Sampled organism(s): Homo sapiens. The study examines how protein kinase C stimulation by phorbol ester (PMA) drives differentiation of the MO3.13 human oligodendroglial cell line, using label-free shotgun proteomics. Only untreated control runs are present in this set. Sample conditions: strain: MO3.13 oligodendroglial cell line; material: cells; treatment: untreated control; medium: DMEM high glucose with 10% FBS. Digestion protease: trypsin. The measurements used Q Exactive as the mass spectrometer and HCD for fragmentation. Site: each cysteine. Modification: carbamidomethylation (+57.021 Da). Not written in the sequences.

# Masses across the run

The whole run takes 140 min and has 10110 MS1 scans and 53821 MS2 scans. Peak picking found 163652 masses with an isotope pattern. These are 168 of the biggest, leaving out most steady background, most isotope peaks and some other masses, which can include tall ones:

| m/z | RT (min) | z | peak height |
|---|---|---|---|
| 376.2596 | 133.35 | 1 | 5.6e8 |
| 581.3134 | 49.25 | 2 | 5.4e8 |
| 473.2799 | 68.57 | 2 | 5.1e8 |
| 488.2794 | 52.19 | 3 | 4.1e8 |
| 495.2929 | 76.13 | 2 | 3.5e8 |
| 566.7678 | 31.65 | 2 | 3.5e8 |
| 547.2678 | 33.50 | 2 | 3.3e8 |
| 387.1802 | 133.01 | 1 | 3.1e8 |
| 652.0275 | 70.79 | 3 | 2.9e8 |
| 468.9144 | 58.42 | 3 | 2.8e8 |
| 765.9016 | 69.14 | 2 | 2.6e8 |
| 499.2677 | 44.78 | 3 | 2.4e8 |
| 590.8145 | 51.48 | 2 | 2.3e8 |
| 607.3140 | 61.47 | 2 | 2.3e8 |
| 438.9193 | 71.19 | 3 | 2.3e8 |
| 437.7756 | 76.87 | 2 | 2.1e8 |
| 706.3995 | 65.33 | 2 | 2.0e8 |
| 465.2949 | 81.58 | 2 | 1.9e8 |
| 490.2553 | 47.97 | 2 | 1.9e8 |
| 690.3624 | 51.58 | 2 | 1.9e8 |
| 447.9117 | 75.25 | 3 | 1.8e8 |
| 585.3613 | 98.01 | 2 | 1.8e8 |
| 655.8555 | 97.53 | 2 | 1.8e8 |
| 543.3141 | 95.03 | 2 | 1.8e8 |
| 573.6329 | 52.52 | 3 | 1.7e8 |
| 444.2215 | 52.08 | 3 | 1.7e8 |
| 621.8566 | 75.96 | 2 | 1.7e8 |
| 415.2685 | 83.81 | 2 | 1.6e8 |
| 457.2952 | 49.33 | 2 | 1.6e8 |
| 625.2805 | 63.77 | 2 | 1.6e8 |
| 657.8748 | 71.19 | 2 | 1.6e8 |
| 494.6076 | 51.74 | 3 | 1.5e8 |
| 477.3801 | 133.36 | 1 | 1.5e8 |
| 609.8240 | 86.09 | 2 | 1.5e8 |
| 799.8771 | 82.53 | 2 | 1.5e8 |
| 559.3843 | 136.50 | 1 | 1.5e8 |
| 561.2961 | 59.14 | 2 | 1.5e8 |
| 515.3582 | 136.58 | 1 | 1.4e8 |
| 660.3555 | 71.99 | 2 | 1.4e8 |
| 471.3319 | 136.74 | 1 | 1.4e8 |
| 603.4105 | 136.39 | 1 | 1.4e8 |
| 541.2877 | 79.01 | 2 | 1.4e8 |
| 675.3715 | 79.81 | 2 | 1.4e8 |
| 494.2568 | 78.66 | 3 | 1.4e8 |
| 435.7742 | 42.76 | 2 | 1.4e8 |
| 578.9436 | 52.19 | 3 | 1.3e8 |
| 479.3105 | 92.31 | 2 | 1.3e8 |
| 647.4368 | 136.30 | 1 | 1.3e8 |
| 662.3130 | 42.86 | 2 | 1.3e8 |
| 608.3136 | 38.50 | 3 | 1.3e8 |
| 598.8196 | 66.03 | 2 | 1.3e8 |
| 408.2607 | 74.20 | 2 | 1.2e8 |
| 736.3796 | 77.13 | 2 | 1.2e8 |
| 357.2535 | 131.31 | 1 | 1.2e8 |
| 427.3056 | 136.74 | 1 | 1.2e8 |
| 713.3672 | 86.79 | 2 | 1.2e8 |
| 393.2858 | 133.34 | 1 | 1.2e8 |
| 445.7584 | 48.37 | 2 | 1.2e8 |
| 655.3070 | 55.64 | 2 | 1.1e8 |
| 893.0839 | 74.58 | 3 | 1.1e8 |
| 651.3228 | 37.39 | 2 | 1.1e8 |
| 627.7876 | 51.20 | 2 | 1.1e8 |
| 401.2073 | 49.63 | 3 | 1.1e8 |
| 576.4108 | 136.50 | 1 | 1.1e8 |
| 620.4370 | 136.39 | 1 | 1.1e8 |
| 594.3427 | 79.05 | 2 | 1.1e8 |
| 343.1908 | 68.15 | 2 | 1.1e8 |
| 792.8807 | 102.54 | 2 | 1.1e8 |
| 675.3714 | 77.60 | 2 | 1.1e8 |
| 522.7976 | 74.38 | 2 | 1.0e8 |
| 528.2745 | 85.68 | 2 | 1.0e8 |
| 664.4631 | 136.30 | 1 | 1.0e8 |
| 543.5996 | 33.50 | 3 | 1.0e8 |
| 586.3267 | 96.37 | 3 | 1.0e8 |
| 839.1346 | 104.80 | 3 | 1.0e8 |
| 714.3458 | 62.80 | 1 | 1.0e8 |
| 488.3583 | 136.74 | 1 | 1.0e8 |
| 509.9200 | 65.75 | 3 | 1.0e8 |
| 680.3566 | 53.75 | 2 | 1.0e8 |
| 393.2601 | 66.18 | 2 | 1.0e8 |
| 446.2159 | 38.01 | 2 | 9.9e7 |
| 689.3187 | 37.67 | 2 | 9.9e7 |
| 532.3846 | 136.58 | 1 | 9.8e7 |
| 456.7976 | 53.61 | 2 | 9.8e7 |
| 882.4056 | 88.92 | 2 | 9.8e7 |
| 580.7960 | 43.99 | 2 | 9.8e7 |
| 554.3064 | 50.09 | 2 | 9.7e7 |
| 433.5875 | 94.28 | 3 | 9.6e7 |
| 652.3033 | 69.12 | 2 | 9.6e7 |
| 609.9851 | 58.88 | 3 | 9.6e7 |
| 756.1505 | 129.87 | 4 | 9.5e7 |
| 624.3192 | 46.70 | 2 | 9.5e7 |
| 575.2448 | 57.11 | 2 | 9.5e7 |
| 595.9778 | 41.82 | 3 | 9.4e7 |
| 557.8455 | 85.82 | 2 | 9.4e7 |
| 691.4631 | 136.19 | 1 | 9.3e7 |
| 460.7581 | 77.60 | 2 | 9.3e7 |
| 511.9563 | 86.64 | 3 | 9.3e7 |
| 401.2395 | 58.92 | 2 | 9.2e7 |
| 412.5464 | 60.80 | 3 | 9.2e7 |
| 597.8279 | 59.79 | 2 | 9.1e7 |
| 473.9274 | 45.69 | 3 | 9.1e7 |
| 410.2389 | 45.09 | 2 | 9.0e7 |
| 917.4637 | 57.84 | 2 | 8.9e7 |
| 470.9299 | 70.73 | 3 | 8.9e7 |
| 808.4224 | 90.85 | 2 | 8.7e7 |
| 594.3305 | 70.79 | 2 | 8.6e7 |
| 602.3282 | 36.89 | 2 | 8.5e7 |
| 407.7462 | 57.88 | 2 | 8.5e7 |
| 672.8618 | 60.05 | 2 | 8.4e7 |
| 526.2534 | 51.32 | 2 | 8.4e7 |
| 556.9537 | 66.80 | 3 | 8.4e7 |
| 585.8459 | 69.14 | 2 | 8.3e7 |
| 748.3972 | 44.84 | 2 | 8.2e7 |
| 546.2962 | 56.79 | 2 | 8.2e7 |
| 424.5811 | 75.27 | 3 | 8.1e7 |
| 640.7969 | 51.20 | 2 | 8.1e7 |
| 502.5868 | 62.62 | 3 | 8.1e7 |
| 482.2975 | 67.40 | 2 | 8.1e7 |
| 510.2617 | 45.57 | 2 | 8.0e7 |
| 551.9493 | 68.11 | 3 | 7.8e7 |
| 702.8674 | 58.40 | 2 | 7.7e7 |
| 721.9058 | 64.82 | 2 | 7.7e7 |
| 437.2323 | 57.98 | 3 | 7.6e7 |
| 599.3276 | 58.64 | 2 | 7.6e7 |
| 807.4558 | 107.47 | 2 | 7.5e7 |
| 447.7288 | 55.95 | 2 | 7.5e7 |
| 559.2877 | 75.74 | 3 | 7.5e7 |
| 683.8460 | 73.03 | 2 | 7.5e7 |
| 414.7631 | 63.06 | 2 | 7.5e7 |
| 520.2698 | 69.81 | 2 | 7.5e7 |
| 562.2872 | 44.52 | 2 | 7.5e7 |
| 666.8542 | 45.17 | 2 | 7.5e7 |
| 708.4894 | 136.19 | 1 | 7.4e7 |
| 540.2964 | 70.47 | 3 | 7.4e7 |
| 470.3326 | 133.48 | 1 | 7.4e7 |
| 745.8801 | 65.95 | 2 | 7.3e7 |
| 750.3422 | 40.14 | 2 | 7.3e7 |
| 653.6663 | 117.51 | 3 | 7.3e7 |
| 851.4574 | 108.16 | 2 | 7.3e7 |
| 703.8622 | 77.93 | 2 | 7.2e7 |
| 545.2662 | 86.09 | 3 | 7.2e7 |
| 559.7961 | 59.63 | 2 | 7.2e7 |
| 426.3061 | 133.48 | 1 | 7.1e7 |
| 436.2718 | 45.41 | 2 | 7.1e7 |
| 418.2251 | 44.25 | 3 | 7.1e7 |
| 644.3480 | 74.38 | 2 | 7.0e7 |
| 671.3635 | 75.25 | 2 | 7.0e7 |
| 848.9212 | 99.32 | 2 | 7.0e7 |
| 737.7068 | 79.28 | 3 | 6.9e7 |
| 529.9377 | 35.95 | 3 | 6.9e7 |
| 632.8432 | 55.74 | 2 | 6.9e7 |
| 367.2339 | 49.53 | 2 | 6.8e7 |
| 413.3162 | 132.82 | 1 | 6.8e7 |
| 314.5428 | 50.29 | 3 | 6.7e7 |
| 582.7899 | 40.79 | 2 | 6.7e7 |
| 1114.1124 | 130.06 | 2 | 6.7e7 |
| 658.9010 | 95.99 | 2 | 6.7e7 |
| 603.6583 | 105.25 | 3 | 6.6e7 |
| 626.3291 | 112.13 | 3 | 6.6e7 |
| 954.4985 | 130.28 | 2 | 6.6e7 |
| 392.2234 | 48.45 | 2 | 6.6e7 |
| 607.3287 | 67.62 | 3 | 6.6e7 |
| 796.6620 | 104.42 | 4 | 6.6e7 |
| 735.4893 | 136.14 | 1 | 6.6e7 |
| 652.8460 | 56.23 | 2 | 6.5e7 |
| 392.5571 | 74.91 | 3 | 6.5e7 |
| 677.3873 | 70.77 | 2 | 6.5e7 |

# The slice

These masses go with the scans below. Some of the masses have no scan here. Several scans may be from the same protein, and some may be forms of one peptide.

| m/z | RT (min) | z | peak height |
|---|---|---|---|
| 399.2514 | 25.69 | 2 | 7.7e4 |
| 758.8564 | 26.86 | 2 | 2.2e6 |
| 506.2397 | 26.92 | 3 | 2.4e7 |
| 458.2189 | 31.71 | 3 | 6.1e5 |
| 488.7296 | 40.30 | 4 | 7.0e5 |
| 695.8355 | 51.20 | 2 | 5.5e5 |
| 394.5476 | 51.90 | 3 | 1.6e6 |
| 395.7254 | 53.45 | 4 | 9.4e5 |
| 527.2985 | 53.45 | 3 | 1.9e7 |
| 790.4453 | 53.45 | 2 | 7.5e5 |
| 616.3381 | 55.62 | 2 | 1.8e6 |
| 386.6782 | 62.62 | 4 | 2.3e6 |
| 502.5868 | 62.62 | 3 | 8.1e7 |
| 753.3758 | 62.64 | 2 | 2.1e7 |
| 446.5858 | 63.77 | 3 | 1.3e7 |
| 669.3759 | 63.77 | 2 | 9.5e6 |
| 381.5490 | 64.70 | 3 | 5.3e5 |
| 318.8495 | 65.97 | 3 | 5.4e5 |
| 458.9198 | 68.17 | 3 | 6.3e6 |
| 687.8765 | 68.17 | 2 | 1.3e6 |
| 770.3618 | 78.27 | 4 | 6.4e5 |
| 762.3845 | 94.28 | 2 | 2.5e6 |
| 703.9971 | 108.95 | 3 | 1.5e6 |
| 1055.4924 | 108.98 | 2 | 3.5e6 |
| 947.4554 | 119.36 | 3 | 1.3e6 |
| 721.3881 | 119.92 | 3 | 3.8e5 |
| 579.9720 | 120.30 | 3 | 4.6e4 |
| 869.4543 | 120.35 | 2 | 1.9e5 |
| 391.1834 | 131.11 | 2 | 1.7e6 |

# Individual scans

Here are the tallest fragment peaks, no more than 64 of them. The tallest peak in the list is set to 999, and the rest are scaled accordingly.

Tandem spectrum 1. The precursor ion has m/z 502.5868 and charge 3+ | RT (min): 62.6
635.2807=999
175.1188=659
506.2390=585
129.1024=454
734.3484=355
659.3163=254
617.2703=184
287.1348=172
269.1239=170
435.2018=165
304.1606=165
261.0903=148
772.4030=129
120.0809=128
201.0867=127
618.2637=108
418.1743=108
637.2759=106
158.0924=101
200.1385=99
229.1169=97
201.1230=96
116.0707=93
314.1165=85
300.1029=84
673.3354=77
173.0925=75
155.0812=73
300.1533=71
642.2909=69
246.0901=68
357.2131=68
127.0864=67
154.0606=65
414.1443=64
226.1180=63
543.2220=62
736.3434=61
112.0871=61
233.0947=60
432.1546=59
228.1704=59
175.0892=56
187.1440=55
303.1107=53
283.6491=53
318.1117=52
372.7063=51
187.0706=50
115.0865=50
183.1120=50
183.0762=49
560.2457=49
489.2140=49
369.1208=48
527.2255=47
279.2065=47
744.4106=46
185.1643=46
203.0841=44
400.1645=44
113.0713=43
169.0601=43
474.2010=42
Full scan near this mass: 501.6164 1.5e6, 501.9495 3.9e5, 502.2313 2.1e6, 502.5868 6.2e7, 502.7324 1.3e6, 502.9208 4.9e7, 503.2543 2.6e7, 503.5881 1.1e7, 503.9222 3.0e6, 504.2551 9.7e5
Candidates, best first:
* VKEGMNIVEAMER (98%)
Protein: Peptidyl-prolyl cis-trans isomerase A (PPIA, P62937)
Fragment ions:
  635.28 y5
  175.12 y1
  506.24 y4
  734.35 y6
  659.32 b6
  617.27 y5-H2O
  287.13 y2-NH3
  435.20 y3
  304.16 y2
  261.09 int. ME
  772.40 b7
  201.09 int. EA
  418.17 y3-NH3
  158.09 y1-NH3
  229.12 int. VE
  201.12 int. VE-CO
  300.10 int. EGM-H2O
  173.09 int. EA-CO
  300.15 int. VEA
  642.29 b6-NH3
  246.09 int. MN
  357.21 b3
  112.09 R-NH3 immonium
  233.09 int. ME-CO
  432.15 int. EGMN
  228.17 b2
  175.09 int. AM-CO
  303.11 int. GMN
  318.11 int. EGM
  187.07 int. EG
  183.08 int. EA-H2O
  489.21 y4-NH3
  744.41 a7
  203.08 int. AM
  169.06 int. EG-H2O

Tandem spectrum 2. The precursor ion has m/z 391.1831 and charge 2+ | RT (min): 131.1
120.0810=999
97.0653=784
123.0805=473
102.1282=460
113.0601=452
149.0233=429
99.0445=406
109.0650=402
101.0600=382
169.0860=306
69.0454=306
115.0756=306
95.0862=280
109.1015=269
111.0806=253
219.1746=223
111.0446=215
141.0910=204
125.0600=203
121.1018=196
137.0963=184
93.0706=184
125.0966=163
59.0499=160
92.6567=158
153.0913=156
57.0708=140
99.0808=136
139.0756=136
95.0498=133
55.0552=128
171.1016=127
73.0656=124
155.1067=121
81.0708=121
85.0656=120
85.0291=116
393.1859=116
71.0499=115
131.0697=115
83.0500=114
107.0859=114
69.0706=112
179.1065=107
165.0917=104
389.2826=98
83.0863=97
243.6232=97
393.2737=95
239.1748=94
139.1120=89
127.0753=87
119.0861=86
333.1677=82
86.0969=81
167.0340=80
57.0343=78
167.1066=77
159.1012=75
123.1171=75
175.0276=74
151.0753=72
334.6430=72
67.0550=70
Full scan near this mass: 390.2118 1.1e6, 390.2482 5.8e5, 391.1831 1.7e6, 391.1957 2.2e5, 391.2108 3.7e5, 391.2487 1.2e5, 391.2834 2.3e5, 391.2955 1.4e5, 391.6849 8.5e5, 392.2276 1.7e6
Candidates, best first:
* AMGIM[Oxidation]DK (45%)
* AM[Oxidation]GIMDK (15%)
* something else (40%)
The doubt is over which residue is modified.
Protein: Nipped-B-like protein (NIPBL, Q6KC79), if the peptide is right
Fragment ions, taking the likeliest candidate:
  86.10 L/I immonium

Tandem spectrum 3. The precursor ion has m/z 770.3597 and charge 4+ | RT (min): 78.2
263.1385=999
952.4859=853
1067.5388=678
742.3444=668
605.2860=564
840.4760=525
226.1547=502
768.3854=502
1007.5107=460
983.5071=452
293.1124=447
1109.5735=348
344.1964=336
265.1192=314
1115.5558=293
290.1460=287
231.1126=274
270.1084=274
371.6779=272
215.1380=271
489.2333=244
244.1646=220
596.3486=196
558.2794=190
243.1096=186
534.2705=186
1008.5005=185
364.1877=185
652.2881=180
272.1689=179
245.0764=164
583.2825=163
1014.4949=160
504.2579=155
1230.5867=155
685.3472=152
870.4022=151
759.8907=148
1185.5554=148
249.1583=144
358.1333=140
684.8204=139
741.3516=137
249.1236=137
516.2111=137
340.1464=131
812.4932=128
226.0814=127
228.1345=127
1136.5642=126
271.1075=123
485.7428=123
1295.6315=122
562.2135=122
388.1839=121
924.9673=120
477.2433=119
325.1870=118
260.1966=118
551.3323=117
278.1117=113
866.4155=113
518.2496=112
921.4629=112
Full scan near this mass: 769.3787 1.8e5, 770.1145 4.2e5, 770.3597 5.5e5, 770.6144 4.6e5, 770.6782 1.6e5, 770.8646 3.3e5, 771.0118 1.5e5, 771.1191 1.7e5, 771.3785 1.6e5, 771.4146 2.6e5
Candidates, best first: no peptide assigned

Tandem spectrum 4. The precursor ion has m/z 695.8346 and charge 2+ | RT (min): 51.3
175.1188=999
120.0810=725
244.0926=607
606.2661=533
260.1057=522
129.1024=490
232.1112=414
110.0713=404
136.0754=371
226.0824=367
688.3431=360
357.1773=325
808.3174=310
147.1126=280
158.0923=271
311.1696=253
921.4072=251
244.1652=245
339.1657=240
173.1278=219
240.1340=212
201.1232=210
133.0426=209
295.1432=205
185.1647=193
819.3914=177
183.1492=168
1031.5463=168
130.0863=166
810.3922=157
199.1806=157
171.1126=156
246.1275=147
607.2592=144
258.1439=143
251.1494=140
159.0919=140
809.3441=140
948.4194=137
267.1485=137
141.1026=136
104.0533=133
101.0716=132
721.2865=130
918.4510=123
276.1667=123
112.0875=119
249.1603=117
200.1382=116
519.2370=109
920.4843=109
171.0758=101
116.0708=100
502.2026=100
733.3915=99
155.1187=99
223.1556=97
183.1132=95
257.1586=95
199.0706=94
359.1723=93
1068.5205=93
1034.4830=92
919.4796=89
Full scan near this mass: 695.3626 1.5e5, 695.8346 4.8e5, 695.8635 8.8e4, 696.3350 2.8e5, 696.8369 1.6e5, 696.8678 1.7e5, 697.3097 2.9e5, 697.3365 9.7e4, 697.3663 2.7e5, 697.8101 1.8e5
Candidates, best first:
* ENLLLSDSPSCR (99%)
Protein: Rho-associated protein kinase 2 (ROCK2, O75116)
Fragment ions:
  175.12 y1
  244.09 b2
  606.27 y5
  226.08 b2-H2O
  357.18 b3
  808.32 y7
  158.09 y1-NH3
  921.41 y8
  339.17 b3-H2O
  133.04 C(cam) immonium
  721.29 y6
  112.09 R-NH3 immonium
  519.24 y4
  502.20 y4-NH3
  1034.48 y9

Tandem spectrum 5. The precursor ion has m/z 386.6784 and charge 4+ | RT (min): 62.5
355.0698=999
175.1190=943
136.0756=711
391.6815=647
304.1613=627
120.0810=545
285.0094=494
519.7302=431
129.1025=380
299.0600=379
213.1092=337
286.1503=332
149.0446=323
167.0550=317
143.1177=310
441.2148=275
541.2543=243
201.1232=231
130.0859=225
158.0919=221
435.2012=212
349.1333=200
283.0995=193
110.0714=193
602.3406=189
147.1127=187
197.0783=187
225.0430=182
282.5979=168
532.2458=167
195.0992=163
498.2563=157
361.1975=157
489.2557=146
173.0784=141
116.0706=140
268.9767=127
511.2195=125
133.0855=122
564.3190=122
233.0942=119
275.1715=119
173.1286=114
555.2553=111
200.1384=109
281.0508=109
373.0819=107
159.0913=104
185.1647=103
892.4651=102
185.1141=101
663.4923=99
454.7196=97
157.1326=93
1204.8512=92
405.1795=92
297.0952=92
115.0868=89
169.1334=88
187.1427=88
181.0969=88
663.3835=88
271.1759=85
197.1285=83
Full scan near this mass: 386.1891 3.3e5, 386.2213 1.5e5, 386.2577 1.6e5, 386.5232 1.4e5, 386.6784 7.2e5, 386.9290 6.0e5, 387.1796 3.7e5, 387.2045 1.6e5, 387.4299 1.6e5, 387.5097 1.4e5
Candidates, best first:
* VKEGMNIVEAMER with a calcium ion in place of two protons (+37.947 Da) (unlocalised) (40%)
* something else (60%)
Protein: Peptidyl-prolyl cis-trans isomerase A (PPIA, P62937), if the peptide is right
Fragment ions:
  175.12 y1
  304.16 y2
  519.73 b9++
  286.15 y2-H2O
  158.09 y1-NH3
  435.20 y3
  349.13 b6++
  511.22 b9-NH3++
  555.26 b10++

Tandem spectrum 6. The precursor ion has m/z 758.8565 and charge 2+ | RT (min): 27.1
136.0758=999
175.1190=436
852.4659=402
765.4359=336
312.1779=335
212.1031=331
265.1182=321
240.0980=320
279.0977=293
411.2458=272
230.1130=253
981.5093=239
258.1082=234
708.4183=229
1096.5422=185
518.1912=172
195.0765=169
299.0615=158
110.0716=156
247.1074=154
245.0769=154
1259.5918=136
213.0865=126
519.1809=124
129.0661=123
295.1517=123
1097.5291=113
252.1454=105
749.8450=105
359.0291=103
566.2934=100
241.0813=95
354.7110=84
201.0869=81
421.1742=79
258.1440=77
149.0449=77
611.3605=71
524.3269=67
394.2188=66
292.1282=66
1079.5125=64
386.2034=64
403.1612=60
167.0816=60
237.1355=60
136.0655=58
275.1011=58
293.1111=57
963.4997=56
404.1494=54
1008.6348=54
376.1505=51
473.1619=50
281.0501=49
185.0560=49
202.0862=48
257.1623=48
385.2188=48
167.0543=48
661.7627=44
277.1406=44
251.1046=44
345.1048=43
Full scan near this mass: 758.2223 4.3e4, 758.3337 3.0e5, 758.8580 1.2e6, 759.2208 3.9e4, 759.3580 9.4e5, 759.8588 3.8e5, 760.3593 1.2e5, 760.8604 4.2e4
Candidates, best first:
* QEYDESGPSIVHR (99%)
Protein: Actin, cytoplasmic 2 (ACTG1, P63261) (or a close relative)
Fragment ions:
  136.08 Y immonium
  175.12 y1
  852.47 y8
  765.44 y7
  312.18 y2
  265.12 int. EY-CO
  240.10 b2-H2O
  279.10 int. YD
  411.25 y3
  230.11 a2
  981.51 y9
  258.11 b2
  708.42 y6
  1096.54 y10
  518.19 b4-H2O
  110.07 H immonium
  245.08 int. DE
  1259.59 y11
  295.15 y2-NH3
  749.85 p-H2O++
  241.08 b2-NH3
  354.71 y6++
  421.17 b3
  611.36 y5
  524.33 y4
  394.22 y3-NH3
  1079.51 y10-NH3
  403.16 b3-H2O
  237.14 int. VH
  275.10 int. EY-H2O
  293.11 int. EY
  963.50 y9-H2O
  404.15 b3-NH3
  251.10 int. YD-CO

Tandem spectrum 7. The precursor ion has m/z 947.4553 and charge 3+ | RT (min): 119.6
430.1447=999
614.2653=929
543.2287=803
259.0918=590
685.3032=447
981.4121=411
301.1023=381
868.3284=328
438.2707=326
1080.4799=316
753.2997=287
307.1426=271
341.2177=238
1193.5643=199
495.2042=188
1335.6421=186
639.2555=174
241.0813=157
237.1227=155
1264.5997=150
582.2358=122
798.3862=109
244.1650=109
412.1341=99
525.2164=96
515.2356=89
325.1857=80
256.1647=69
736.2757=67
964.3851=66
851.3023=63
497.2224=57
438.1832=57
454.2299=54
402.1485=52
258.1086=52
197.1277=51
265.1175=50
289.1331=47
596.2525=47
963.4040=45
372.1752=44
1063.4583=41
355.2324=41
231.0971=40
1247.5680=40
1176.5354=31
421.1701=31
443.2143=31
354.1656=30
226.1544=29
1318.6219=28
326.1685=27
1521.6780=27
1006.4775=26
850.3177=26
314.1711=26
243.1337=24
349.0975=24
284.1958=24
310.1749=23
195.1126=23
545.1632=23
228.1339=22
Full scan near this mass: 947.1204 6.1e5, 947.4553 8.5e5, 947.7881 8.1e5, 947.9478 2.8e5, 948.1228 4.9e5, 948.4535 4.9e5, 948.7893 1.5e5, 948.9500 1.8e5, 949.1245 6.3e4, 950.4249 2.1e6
Candidates, best first:
* ALQLNELTM[Oxidation]DDDTAVLVIDNGSGMCK via the M+1 peak (70%)
* ALQ[Deamidated]LNELTM[Oxidation]DDDTAVLVIDNGSGMCK (15%)
* ALQLN[Deamidated]ELTM[Oxidation]DDDTAVLVIDNGSGMCK (5%)
The extra dalton could be deamidation or an isotope peak.
Protein: POTE ankyrin domain family member E (POTEE, Q6S8J3) (or a close relative)
Fragment ions, taking the likeliest candidate:
  981.41 y9
  868.33 y8
  1080.48 y10
  753.30 y7
  307.14 y2
  1193.56 y11
  495.20 y4
  639.26 y6
  582.24 y5
  736.28 y7-NH3
  964.39 y9-NH3
  851.30 y8-NH3
  438.18 y3
  289.13 y2-H2O
  963.40 y9-H2O
  1063.46 y10-NH3
  355.23 int. LQL
  1176.54 y11-NH3
  850.32 y8-H2O
  349.10 int. GMC
  284.20 int. AVL

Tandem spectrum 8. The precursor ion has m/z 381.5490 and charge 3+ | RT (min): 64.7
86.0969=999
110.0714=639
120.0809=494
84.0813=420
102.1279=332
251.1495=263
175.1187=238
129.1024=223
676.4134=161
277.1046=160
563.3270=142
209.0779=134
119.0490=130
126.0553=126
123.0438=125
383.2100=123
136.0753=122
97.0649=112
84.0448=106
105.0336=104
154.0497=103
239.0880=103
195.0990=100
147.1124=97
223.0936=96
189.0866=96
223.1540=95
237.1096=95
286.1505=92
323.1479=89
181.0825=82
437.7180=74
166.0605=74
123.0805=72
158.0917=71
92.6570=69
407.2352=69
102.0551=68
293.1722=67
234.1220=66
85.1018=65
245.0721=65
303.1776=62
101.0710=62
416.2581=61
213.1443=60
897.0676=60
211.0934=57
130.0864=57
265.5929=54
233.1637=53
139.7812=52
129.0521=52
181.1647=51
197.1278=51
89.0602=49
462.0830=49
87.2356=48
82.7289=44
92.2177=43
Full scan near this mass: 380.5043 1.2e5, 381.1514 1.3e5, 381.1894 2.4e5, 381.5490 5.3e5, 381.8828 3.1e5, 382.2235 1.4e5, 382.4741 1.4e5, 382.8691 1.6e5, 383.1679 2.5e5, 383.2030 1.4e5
Candidates, best first:
* SEIHLFLQR (99%)
Protein: Superkiller complex protein 2 (SKIC2, Q15477)
Fragment ions:
  86.10 L/I immonium
  110.07 H immonium
  120.08 F immonium
  175.12 y1
  676.41 y5
  563.33 y4
  84.04 E-H2O immonium
  189.09 a2
  286.15 y2-NH3
  158.09 y1-NH3
  407.24 y6++
  102.06 E immonium
  303.18 y2
  101.07 Q immonium
  416.26 y3

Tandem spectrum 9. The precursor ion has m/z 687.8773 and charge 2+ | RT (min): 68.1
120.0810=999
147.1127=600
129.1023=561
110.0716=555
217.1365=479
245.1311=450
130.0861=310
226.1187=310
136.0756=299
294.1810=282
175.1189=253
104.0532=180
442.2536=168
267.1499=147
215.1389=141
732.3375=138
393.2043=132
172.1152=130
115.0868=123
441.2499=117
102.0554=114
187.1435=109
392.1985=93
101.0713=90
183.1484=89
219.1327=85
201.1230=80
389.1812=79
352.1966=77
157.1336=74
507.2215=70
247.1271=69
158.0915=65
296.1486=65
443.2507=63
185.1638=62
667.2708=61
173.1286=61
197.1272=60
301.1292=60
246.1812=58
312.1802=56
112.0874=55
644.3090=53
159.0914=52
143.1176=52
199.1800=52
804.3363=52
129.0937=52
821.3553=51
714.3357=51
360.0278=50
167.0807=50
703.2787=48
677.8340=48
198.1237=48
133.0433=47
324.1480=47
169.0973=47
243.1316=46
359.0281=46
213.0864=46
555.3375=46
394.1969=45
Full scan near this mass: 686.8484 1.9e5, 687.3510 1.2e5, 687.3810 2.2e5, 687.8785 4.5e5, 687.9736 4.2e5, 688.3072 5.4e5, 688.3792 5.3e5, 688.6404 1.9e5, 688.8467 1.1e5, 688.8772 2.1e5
Candidates, best first:
* TLHYECIVLVK (99%)
Protein: ADP-sugar pyrophosphatase (NUDT5, Q9UKK9)
Fragment ions:
  147.11 y1
  129.10 y1-H2O
  110.07 H immonium
  130.09 y1-NH3
  136.08 Y immonium
  215.14 b2
  102.06 E immonium
  187.14 a2
  352.20 b3
  197.13 b2-H2O
  246.18 y2
  644.31 b5
  804.34 b6
  133.04 C(cam) immonium

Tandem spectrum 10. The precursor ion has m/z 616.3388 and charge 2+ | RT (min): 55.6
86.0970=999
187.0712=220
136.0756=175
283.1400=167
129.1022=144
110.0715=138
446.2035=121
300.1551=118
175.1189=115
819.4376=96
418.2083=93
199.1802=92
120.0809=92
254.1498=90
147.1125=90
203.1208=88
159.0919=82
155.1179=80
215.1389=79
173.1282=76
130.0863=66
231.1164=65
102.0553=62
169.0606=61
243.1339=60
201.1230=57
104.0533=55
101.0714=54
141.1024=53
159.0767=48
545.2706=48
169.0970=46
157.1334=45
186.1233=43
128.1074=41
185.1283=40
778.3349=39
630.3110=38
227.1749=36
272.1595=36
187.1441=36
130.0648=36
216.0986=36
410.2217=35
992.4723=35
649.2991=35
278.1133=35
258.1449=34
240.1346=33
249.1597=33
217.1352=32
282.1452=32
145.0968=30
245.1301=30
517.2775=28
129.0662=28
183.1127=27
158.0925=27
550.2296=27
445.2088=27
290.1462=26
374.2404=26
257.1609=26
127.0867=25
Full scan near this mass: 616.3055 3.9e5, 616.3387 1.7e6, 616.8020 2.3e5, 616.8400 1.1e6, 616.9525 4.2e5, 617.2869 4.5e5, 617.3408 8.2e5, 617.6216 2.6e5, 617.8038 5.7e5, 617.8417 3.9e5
Candidates, best first:
* EGIIPANYVQK (99%)
Protein: Tyrosine-protein kinase CSK (CSK, P41240)
Fragment ions:
  86.10 L/I immonium
  187.07 b2
  136.08 Y immonium
  283.14 int. PAN
  129.10 y1-H2O
  446.20 int. PANY
  300.16 b3
  819.44 y7
  199.18 int. II-CO
  147.11 y1
  130.09 y1-NH3
  102.06 a1
  169.06 b2-H2O
  101.07 Q immonium
  141.10 int. PA-CO
  159.08 a2
  545.27 int. PANYV
  169.10 int. PA
  227.17 int. II
  272.16 a3
  410.22 y7++
  278.11 int. NY
  258.14 y2-NH3
  282.15 b3-H2O
  374.24 y3
  257.16 y2-H2O

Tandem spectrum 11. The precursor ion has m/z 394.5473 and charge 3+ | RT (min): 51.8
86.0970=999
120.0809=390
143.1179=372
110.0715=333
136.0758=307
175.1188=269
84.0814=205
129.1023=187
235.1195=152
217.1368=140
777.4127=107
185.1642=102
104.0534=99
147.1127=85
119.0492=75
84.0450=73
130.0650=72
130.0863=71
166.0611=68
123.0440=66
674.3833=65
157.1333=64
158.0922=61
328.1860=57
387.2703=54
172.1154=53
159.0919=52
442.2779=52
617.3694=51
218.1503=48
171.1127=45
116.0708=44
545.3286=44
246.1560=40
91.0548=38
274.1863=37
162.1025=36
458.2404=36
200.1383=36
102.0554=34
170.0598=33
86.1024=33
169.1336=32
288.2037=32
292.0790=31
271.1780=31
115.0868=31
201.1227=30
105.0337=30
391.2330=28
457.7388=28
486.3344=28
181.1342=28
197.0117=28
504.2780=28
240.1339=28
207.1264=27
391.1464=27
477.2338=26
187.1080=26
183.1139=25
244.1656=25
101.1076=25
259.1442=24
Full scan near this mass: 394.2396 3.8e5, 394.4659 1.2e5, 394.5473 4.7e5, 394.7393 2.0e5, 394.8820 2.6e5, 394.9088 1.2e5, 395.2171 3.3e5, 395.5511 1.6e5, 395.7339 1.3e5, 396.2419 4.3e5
Candidates, best first:
* GLPHCMVIVR (99%)
Protein: F-box/LRR-repeat protein 12 (FBXL12, Q9NXK8)
Fragment ions:
  86.10 L/I immonium
  143.12 a2
  110.07 H immonium
  175.12 y1
  235.12 int. PH
  777.41 y6
  104.05 M immonium
  158.09 y1-NH3
  387.27 y3
  171.11 b2
  274.19 y2
  292.08 int. CM
  457.74 y7++
  486.33 y4
  391.15 int. CMV

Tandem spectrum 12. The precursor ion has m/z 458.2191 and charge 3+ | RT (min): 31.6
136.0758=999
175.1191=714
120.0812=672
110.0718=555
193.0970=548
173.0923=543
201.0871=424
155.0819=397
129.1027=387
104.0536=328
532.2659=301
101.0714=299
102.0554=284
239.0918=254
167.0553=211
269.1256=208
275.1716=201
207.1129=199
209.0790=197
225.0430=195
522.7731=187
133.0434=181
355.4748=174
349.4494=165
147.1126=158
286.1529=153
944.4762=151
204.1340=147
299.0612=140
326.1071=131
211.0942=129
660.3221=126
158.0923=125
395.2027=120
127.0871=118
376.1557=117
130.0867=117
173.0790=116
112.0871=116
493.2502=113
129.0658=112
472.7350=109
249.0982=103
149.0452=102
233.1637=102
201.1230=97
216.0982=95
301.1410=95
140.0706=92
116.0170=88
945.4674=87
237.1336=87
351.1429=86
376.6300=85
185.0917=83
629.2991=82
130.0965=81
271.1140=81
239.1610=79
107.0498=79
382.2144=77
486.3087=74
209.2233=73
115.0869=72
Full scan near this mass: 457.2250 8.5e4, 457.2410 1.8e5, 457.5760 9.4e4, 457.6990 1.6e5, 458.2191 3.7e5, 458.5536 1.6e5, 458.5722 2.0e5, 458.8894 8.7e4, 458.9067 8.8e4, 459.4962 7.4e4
Candidates, best first:
* AEMPGNLQHYGR (99%)
Protein: Vacuolar fusion protein CCZ1 homolog (CCZ1, P86791)
Fragment ions:
  136.08 Y immonium
  175.12 y1
  110.07 H immonium
  173.09 a2
  201.09 b2
  104.05 M immonium
  532.27 y4
  101.07 Q immonium
  102.06 E immonium
  269.13 int. PGN
  944.48 y8
  660.32 y5
  158.09 y1-NH3
  395.20 y3
  112.09 R-NH3 immonium
  493.25 int. NLQH
  472.74 y8++

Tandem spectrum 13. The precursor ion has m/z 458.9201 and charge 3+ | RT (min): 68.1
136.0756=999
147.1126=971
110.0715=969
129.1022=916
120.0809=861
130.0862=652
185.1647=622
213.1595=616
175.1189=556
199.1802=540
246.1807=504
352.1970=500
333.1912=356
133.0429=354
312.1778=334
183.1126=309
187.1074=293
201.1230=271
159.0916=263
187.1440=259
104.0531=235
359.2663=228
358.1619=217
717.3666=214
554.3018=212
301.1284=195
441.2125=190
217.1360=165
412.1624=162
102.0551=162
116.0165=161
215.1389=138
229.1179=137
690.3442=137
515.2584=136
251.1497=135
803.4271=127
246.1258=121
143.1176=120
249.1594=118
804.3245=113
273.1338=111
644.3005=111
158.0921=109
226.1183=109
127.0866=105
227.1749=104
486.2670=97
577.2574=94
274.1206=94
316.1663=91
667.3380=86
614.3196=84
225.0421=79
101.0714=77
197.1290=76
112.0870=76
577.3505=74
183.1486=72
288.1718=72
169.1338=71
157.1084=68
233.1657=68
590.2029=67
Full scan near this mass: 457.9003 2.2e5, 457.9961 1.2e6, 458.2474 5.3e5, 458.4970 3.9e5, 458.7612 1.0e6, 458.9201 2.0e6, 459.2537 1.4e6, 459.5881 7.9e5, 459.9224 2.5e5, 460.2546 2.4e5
Same neutral mass as scan 9, in a different charge state and at about the same time. The peaks in common include scan 9's b2, b3, b5, b6, y1 and y2.
Candidates, best first:
* TLHYECIVLVK (99%)
Protein: ADP-sugar pyrophosphatase (NUDT5, Q9UKK9)
Fragment ions:
  136.08 Y immonium
  147.11 y1
  110.07 H immonium
  129.10 y1-H2O
  130.09 y1-NH3
  246.18 y2
  352.20 b3
  133.04 C(cam) immonium
  187.14 a2
  359.27 y3
  102.06 E immonium
  215.14 b2
  515.26 b4
  804.32 b6
  644.30 b5
  197.13 b2-H2O
  590.20 int. HYEC

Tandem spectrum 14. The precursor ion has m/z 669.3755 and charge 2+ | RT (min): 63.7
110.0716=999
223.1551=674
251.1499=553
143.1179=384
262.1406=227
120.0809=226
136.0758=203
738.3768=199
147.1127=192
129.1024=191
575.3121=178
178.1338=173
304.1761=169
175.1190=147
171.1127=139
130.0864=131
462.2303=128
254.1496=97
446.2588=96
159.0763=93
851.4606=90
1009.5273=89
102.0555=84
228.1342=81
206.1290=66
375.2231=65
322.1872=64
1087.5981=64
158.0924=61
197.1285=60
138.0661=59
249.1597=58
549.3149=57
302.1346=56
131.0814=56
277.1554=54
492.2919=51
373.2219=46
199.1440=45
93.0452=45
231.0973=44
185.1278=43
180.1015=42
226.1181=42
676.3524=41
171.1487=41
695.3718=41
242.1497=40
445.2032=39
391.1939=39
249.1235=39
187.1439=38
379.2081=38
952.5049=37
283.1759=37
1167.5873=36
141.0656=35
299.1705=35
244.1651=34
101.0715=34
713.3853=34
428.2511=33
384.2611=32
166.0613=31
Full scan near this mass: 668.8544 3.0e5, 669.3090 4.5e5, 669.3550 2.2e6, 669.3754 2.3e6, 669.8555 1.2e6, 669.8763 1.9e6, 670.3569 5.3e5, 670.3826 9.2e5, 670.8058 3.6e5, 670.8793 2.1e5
Candidates, best first:
* HLAGLGLTEAIDK (99%)
Protein: Serpin H1 (SERPINH1, P50454)
Fragment ions:
  110.07 H immonium
  223.16 a2
  251.15 b2
  143.12 int. GL-CO
  262.14 y2
  147.11 y1
  129.10 y1-H2O
  304.18 b3-H2O
  171.11 int. GL
  130.09 y1-NH3
  446.26 y4
  102.06 E immonium
  228.13 int. GLG
  375.22 y3
  322.19 b3
  1087.60 y11
  549.31 b6
  302.13 int. TEA
  492.29 b5
  373.22 b8-H2O++
  231.10 int. TE
  185.13 int. LA
  676.35 y6
  242.15 int. LAG
  379.21 b4
  299.17 int. AGLG
  428.25 y4-H2O

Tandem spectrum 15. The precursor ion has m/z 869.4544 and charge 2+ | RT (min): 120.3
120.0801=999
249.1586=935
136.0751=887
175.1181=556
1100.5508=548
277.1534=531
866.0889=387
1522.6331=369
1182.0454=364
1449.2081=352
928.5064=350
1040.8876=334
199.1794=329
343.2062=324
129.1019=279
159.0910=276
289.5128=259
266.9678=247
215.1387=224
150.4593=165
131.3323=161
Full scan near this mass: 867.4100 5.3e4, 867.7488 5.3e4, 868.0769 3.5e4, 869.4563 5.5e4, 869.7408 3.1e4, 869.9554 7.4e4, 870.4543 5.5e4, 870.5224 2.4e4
Candidates, best first:
* YIFTLGDIAQLCPAR (90%)
Protein: Condensin-2 complex subunit D3 (NCAPD3, P42695)
Fragment ions:
  120.08 F immonium
  249.16 a2
  136.08 Y immonium
  175.12 y1
  1100.55 y10
  277.15 b2
  928.51 y8
  343.21 y3
  215.14 int. TL

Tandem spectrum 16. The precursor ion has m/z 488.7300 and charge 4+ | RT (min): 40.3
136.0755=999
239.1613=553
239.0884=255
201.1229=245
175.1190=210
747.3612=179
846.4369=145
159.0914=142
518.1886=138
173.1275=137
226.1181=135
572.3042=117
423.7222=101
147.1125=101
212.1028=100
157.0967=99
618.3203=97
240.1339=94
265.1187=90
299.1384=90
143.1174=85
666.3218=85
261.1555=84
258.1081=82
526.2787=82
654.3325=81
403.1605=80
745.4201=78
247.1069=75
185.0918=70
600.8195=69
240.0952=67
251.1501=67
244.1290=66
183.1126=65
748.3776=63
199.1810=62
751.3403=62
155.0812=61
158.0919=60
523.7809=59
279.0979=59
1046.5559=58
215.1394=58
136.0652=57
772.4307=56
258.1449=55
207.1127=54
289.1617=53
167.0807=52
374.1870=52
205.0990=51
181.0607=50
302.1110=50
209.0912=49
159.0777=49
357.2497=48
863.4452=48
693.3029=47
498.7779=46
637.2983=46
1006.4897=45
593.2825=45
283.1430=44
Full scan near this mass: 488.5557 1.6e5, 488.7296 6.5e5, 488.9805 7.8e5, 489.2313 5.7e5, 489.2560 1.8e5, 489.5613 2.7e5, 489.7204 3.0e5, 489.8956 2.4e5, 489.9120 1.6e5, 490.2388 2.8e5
Relative to scan 6, this peptide measures about 435.19 Da heavier. Recurring here: that scan's b2. Moved by the same mass, divided by the ion's charge: scan 6's y2 to 747.36 (y5 here), y3 to 846.44 (y6 here), y5 to 1046.56 (y8 here), y6++ to 572.30 (y9++ here).
Candidates, best first:
* QEYDESGPSIVHRKCF (90%)
Protein: Actin, cytoplasmic 2 (ACTG1, P63261) (or a close relative)
Fragment ions:
  136.08 Y immonium
  747.36 y5
  846.44 y6
  518.19 b4-H2O
  572.30 y9++
  423.72 y6++
  258.11 b2
  403.16 b3-H2O
  600.82 y10++
  240.10 b2-H2O
  523.78 y8++
  1046.56 y8
  374.19 y5++
  593.28 y4-NH3

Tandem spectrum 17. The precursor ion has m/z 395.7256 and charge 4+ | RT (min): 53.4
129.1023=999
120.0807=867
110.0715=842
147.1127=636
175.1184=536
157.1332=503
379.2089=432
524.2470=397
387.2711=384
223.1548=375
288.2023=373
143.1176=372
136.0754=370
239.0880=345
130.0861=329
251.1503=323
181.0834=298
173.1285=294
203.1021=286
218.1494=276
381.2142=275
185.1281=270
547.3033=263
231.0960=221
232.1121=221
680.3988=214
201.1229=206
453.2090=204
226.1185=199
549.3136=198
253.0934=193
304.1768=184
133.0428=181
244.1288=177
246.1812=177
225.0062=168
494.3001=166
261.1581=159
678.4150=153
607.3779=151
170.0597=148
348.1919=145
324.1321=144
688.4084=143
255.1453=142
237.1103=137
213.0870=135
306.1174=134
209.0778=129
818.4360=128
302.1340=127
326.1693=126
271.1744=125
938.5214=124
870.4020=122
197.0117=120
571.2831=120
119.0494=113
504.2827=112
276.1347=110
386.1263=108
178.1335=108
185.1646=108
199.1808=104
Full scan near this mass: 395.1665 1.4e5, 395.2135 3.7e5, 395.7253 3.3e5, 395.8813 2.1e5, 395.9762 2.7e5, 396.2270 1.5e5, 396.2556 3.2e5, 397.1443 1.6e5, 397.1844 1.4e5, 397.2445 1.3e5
Compared with scan 14, the neutral mass is about 242.14 Da heavier. Recurring here: scan 14's b2, b4, b6 and y1. Moved by the same mass: that scan's y2 to 504.28 (y4 here).
Candidates, best first:
* HLAGLGLTEAIDKNK (99%)
Protein: Serpin H1 (SERPINH1, P50454)
Fragment ions:
  129.10 y1-H2O
  110.07 H immonium
  147.11 y1
  379.21 b4
  223.15 a2
  130.09 y1-NH3
  251.15 b2
  549.31 b6
  304.18 b3-H2O
  244.13 y2-NH3
  261.16 y2
  302.13 int. TEA
  504.28 y4

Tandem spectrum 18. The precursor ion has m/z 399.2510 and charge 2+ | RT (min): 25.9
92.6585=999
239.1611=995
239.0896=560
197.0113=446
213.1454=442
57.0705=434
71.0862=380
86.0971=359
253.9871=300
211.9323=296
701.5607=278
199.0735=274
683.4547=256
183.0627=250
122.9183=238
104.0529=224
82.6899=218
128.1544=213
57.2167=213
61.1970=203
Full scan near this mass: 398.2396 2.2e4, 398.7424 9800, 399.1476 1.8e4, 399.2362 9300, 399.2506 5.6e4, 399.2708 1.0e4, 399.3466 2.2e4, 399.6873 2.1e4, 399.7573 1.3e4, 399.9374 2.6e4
Candidates, best first: no peptide assigned

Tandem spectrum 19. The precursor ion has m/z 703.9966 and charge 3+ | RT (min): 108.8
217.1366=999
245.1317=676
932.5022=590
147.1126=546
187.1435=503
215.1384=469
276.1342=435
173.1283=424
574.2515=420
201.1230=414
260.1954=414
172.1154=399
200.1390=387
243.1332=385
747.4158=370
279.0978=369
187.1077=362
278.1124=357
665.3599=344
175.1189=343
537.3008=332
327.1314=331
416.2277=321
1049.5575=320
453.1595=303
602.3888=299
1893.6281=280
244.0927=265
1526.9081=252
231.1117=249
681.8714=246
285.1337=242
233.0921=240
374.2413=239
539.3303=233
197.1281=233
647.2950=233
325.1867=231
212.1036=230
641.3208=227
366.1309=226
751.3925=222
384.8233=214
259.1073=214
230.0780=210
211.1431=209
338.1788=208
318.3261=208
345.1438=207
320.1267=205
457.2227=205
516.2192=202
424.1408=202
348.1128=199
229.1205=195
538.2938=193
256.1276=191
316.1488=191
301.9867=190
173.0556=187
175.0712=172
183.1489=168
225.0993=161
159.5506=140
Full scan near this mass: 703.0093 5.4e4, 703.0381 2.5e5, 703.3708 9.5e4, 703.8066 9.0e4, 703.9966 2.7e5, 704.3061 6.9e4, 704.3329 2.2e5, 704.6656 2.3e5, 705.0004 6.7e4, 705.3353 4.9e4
Candidates, best first:
* SSYDVFQLEFNDGAYNIK (90%)
Protein: Fascin (FSCN1, Q16658)
Fragment ions:
  147.11 y1
  260.20 y2
  665.36 y6
  537.30 y4
  453.16 b4
  374.24 y3
  320.13 b3-H2O
  175.07 b2

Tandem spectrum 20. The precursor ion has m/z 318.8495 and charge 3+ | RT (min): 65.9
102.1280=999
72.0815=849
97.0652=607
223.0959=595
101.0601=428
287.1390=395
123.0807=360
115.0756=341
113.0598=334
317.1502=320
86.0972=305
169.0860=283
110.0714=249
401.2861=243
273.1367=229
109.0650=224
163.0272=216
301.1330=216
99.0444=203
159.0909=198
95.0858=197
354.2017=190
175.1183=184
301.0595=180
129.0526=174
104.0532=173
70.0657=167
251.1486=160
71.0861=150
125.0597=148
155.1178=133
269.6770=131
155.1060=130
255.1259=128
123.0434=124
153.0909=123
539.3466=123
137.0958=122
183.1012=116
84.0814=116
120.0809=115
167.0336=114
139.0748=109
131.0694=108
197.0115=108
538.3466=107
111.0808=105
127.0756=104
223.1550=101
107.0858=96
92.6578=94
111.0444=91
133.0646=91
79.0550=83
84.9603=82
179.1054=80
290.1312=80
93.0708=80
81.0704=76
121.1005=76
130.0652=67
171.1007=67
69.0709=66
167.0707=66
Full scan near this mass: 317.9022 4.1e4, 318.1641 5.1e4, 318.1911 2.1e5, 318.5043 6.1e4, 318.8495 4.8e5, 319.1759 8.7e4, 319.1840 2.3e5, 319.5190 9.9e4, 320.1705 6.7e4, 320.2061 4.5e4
Candidates, best first:
* VMWHLLR (80%)
* something else (20%)
Protein: F-box/LRR-repeat protein 12 (FBXL12, Q9NXK8), if the peptide is right
Fragment ions:
  72.08 V immonium
  86.10 L/I immonium
  110.07 H immonium
  401.29 y3
  159.09 W immonium
  354.20 y5-NH3++
  175.12 y1
  104.05 M immonium
  269.68 y4++
  538.35 y4

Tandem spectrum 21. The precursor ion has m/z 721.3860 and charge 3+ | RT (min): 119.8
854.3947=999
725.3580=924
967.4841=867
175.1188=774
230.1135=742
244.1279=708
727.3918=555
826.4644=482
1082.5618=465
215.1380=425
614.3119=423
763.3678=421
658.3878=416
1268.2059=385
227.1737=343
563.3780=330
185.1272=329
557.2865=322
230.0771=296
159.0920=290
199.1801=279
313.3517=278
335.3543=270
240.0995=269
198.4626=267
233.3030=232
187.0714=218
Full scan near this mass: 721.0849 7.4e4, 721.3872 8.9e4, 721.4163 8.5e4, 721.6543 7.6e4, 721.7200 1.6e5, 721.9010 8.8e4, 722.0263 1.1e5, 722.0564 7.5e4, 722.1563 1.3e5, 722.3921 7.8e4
Candidates, best first:
* GIKGEEIVQQLIENSTTFR (90%)
Protein: tRNA (adenine(58)-N(1))-methyltransferase non-catalytic subunit TRM6 (TRMT6, Q9UJA5)
Fragment ions:
  854.39 y7
  725.36 y6
  967.48 y8
  175.12 y1
  727.39 b7
  826.46 b8
  614.31 b6
  227.17 int. LI
  199.18 int. LI-CO
  187.07 int. GE

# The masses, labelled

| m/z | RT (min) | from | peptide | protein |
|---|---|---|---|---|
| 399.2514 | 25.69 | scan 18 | unlabelled | - |
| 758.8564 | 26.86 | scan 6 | QEYDESGPSIVHR | ACTG1 (or a close relative) |
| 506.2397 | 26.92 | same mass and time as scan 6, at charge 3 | QEYDESGPSIVHR | ACTG1 (or a close relative) |
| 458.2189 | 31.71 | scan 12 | AEMPGNLQHYGR | CCZ1 |
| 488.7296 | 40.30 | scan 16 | QEYDESGPSIVHRKCF | ACTG1 (or a close relative) |
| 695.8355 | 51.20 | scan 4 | ENLLLSDSPSCR | ROCK2 |
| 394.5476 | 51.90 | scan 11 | GLPHCMVIVR | FBXL12 |
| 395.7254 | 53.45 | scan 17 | HLAGLGLTEAIDKNK | SERPINH1 |
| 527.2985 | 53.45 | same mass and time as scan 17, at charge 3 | HLAGLGLTEAIDKNK | SERPINH1 |
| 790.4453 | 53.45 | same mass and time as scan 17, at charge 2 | HLAGLGLTEAIDKNK | SERPINH1 |
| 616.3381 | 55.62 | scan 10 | EGIIPANYVQK | CSK |
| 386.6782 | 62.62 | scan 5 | VKEGMNIVEAMER with a calcium ion in place of two protons (+37.947 Da); the site is not settled (only a guess) | PPIA, if the peptide is right |
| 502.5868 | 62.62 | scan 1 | VKEGMNIVEAMER | PPIA |
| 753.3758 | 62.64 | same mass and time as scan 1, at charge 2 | VKEGMNIVEAMER | PPIA |
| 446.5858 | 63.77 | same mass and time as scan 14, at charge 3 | HLAGLGLTEAIDK | SERPINH1 |
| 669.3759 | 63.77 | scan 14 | HLAGLGLTEAIDK | SERPINH1 |
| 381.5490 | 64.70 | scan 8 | SEIHLFLQR | SKIC2 |
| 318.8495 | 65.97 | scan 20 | VMWHLLR (uncertain) | FBXL12, if the peptide is right |
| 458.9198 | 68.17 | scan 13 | TLHYECIVLVK | NUDT5 |
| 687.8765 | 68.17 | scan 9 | TLHYECIVLVK | NUDT5 |
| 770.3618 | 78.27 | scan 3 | unlabelled | - |
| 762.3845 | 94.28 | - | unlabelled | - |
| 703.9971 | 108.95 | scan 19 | SSYDVFQLEFNDGAYNIK | FSCN1 |
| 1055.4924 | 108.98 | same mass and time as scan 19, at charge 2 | SSYDVFQLEFNDGAYNIK | FSCN1 |
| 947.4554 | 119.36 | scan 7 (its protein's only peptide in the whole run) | ALQLNELTM[Oxidation]DDDTAVLVIDNGSGMCK via the M+1 peak (uncertain) | POTEE (or a close relative) (rests on one peptide) |
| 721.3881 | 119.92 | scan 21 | GIKGEEIVQQLIENSTTFR | TRMT6 |
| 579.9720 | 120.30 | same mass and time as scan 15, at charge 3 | YIFTLGDIAQLCPAR | NCAPD3 |
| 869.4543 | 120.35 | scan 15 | YIFTLGDIAQLCPAR | NCAPD3 |
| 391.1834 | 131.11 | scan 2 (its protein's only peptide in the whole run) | AMGIM[Oxidation]DK (only a guess) | NIPBL, if the peptide is right (rests on one peptide) |

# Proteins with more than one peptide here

- Scans 6 and 16: 2 peptides of Actin, cytoplasmic 2 (ACTG1, P63261). These scans cover residues 360-375 of its 375 residues. Each could also come from a close relative.
- Scans 14 and 17: 2 peptides of Serpin H1 (SERPINH1, P50454). These scans cover residues 320-334 of its 418 residues.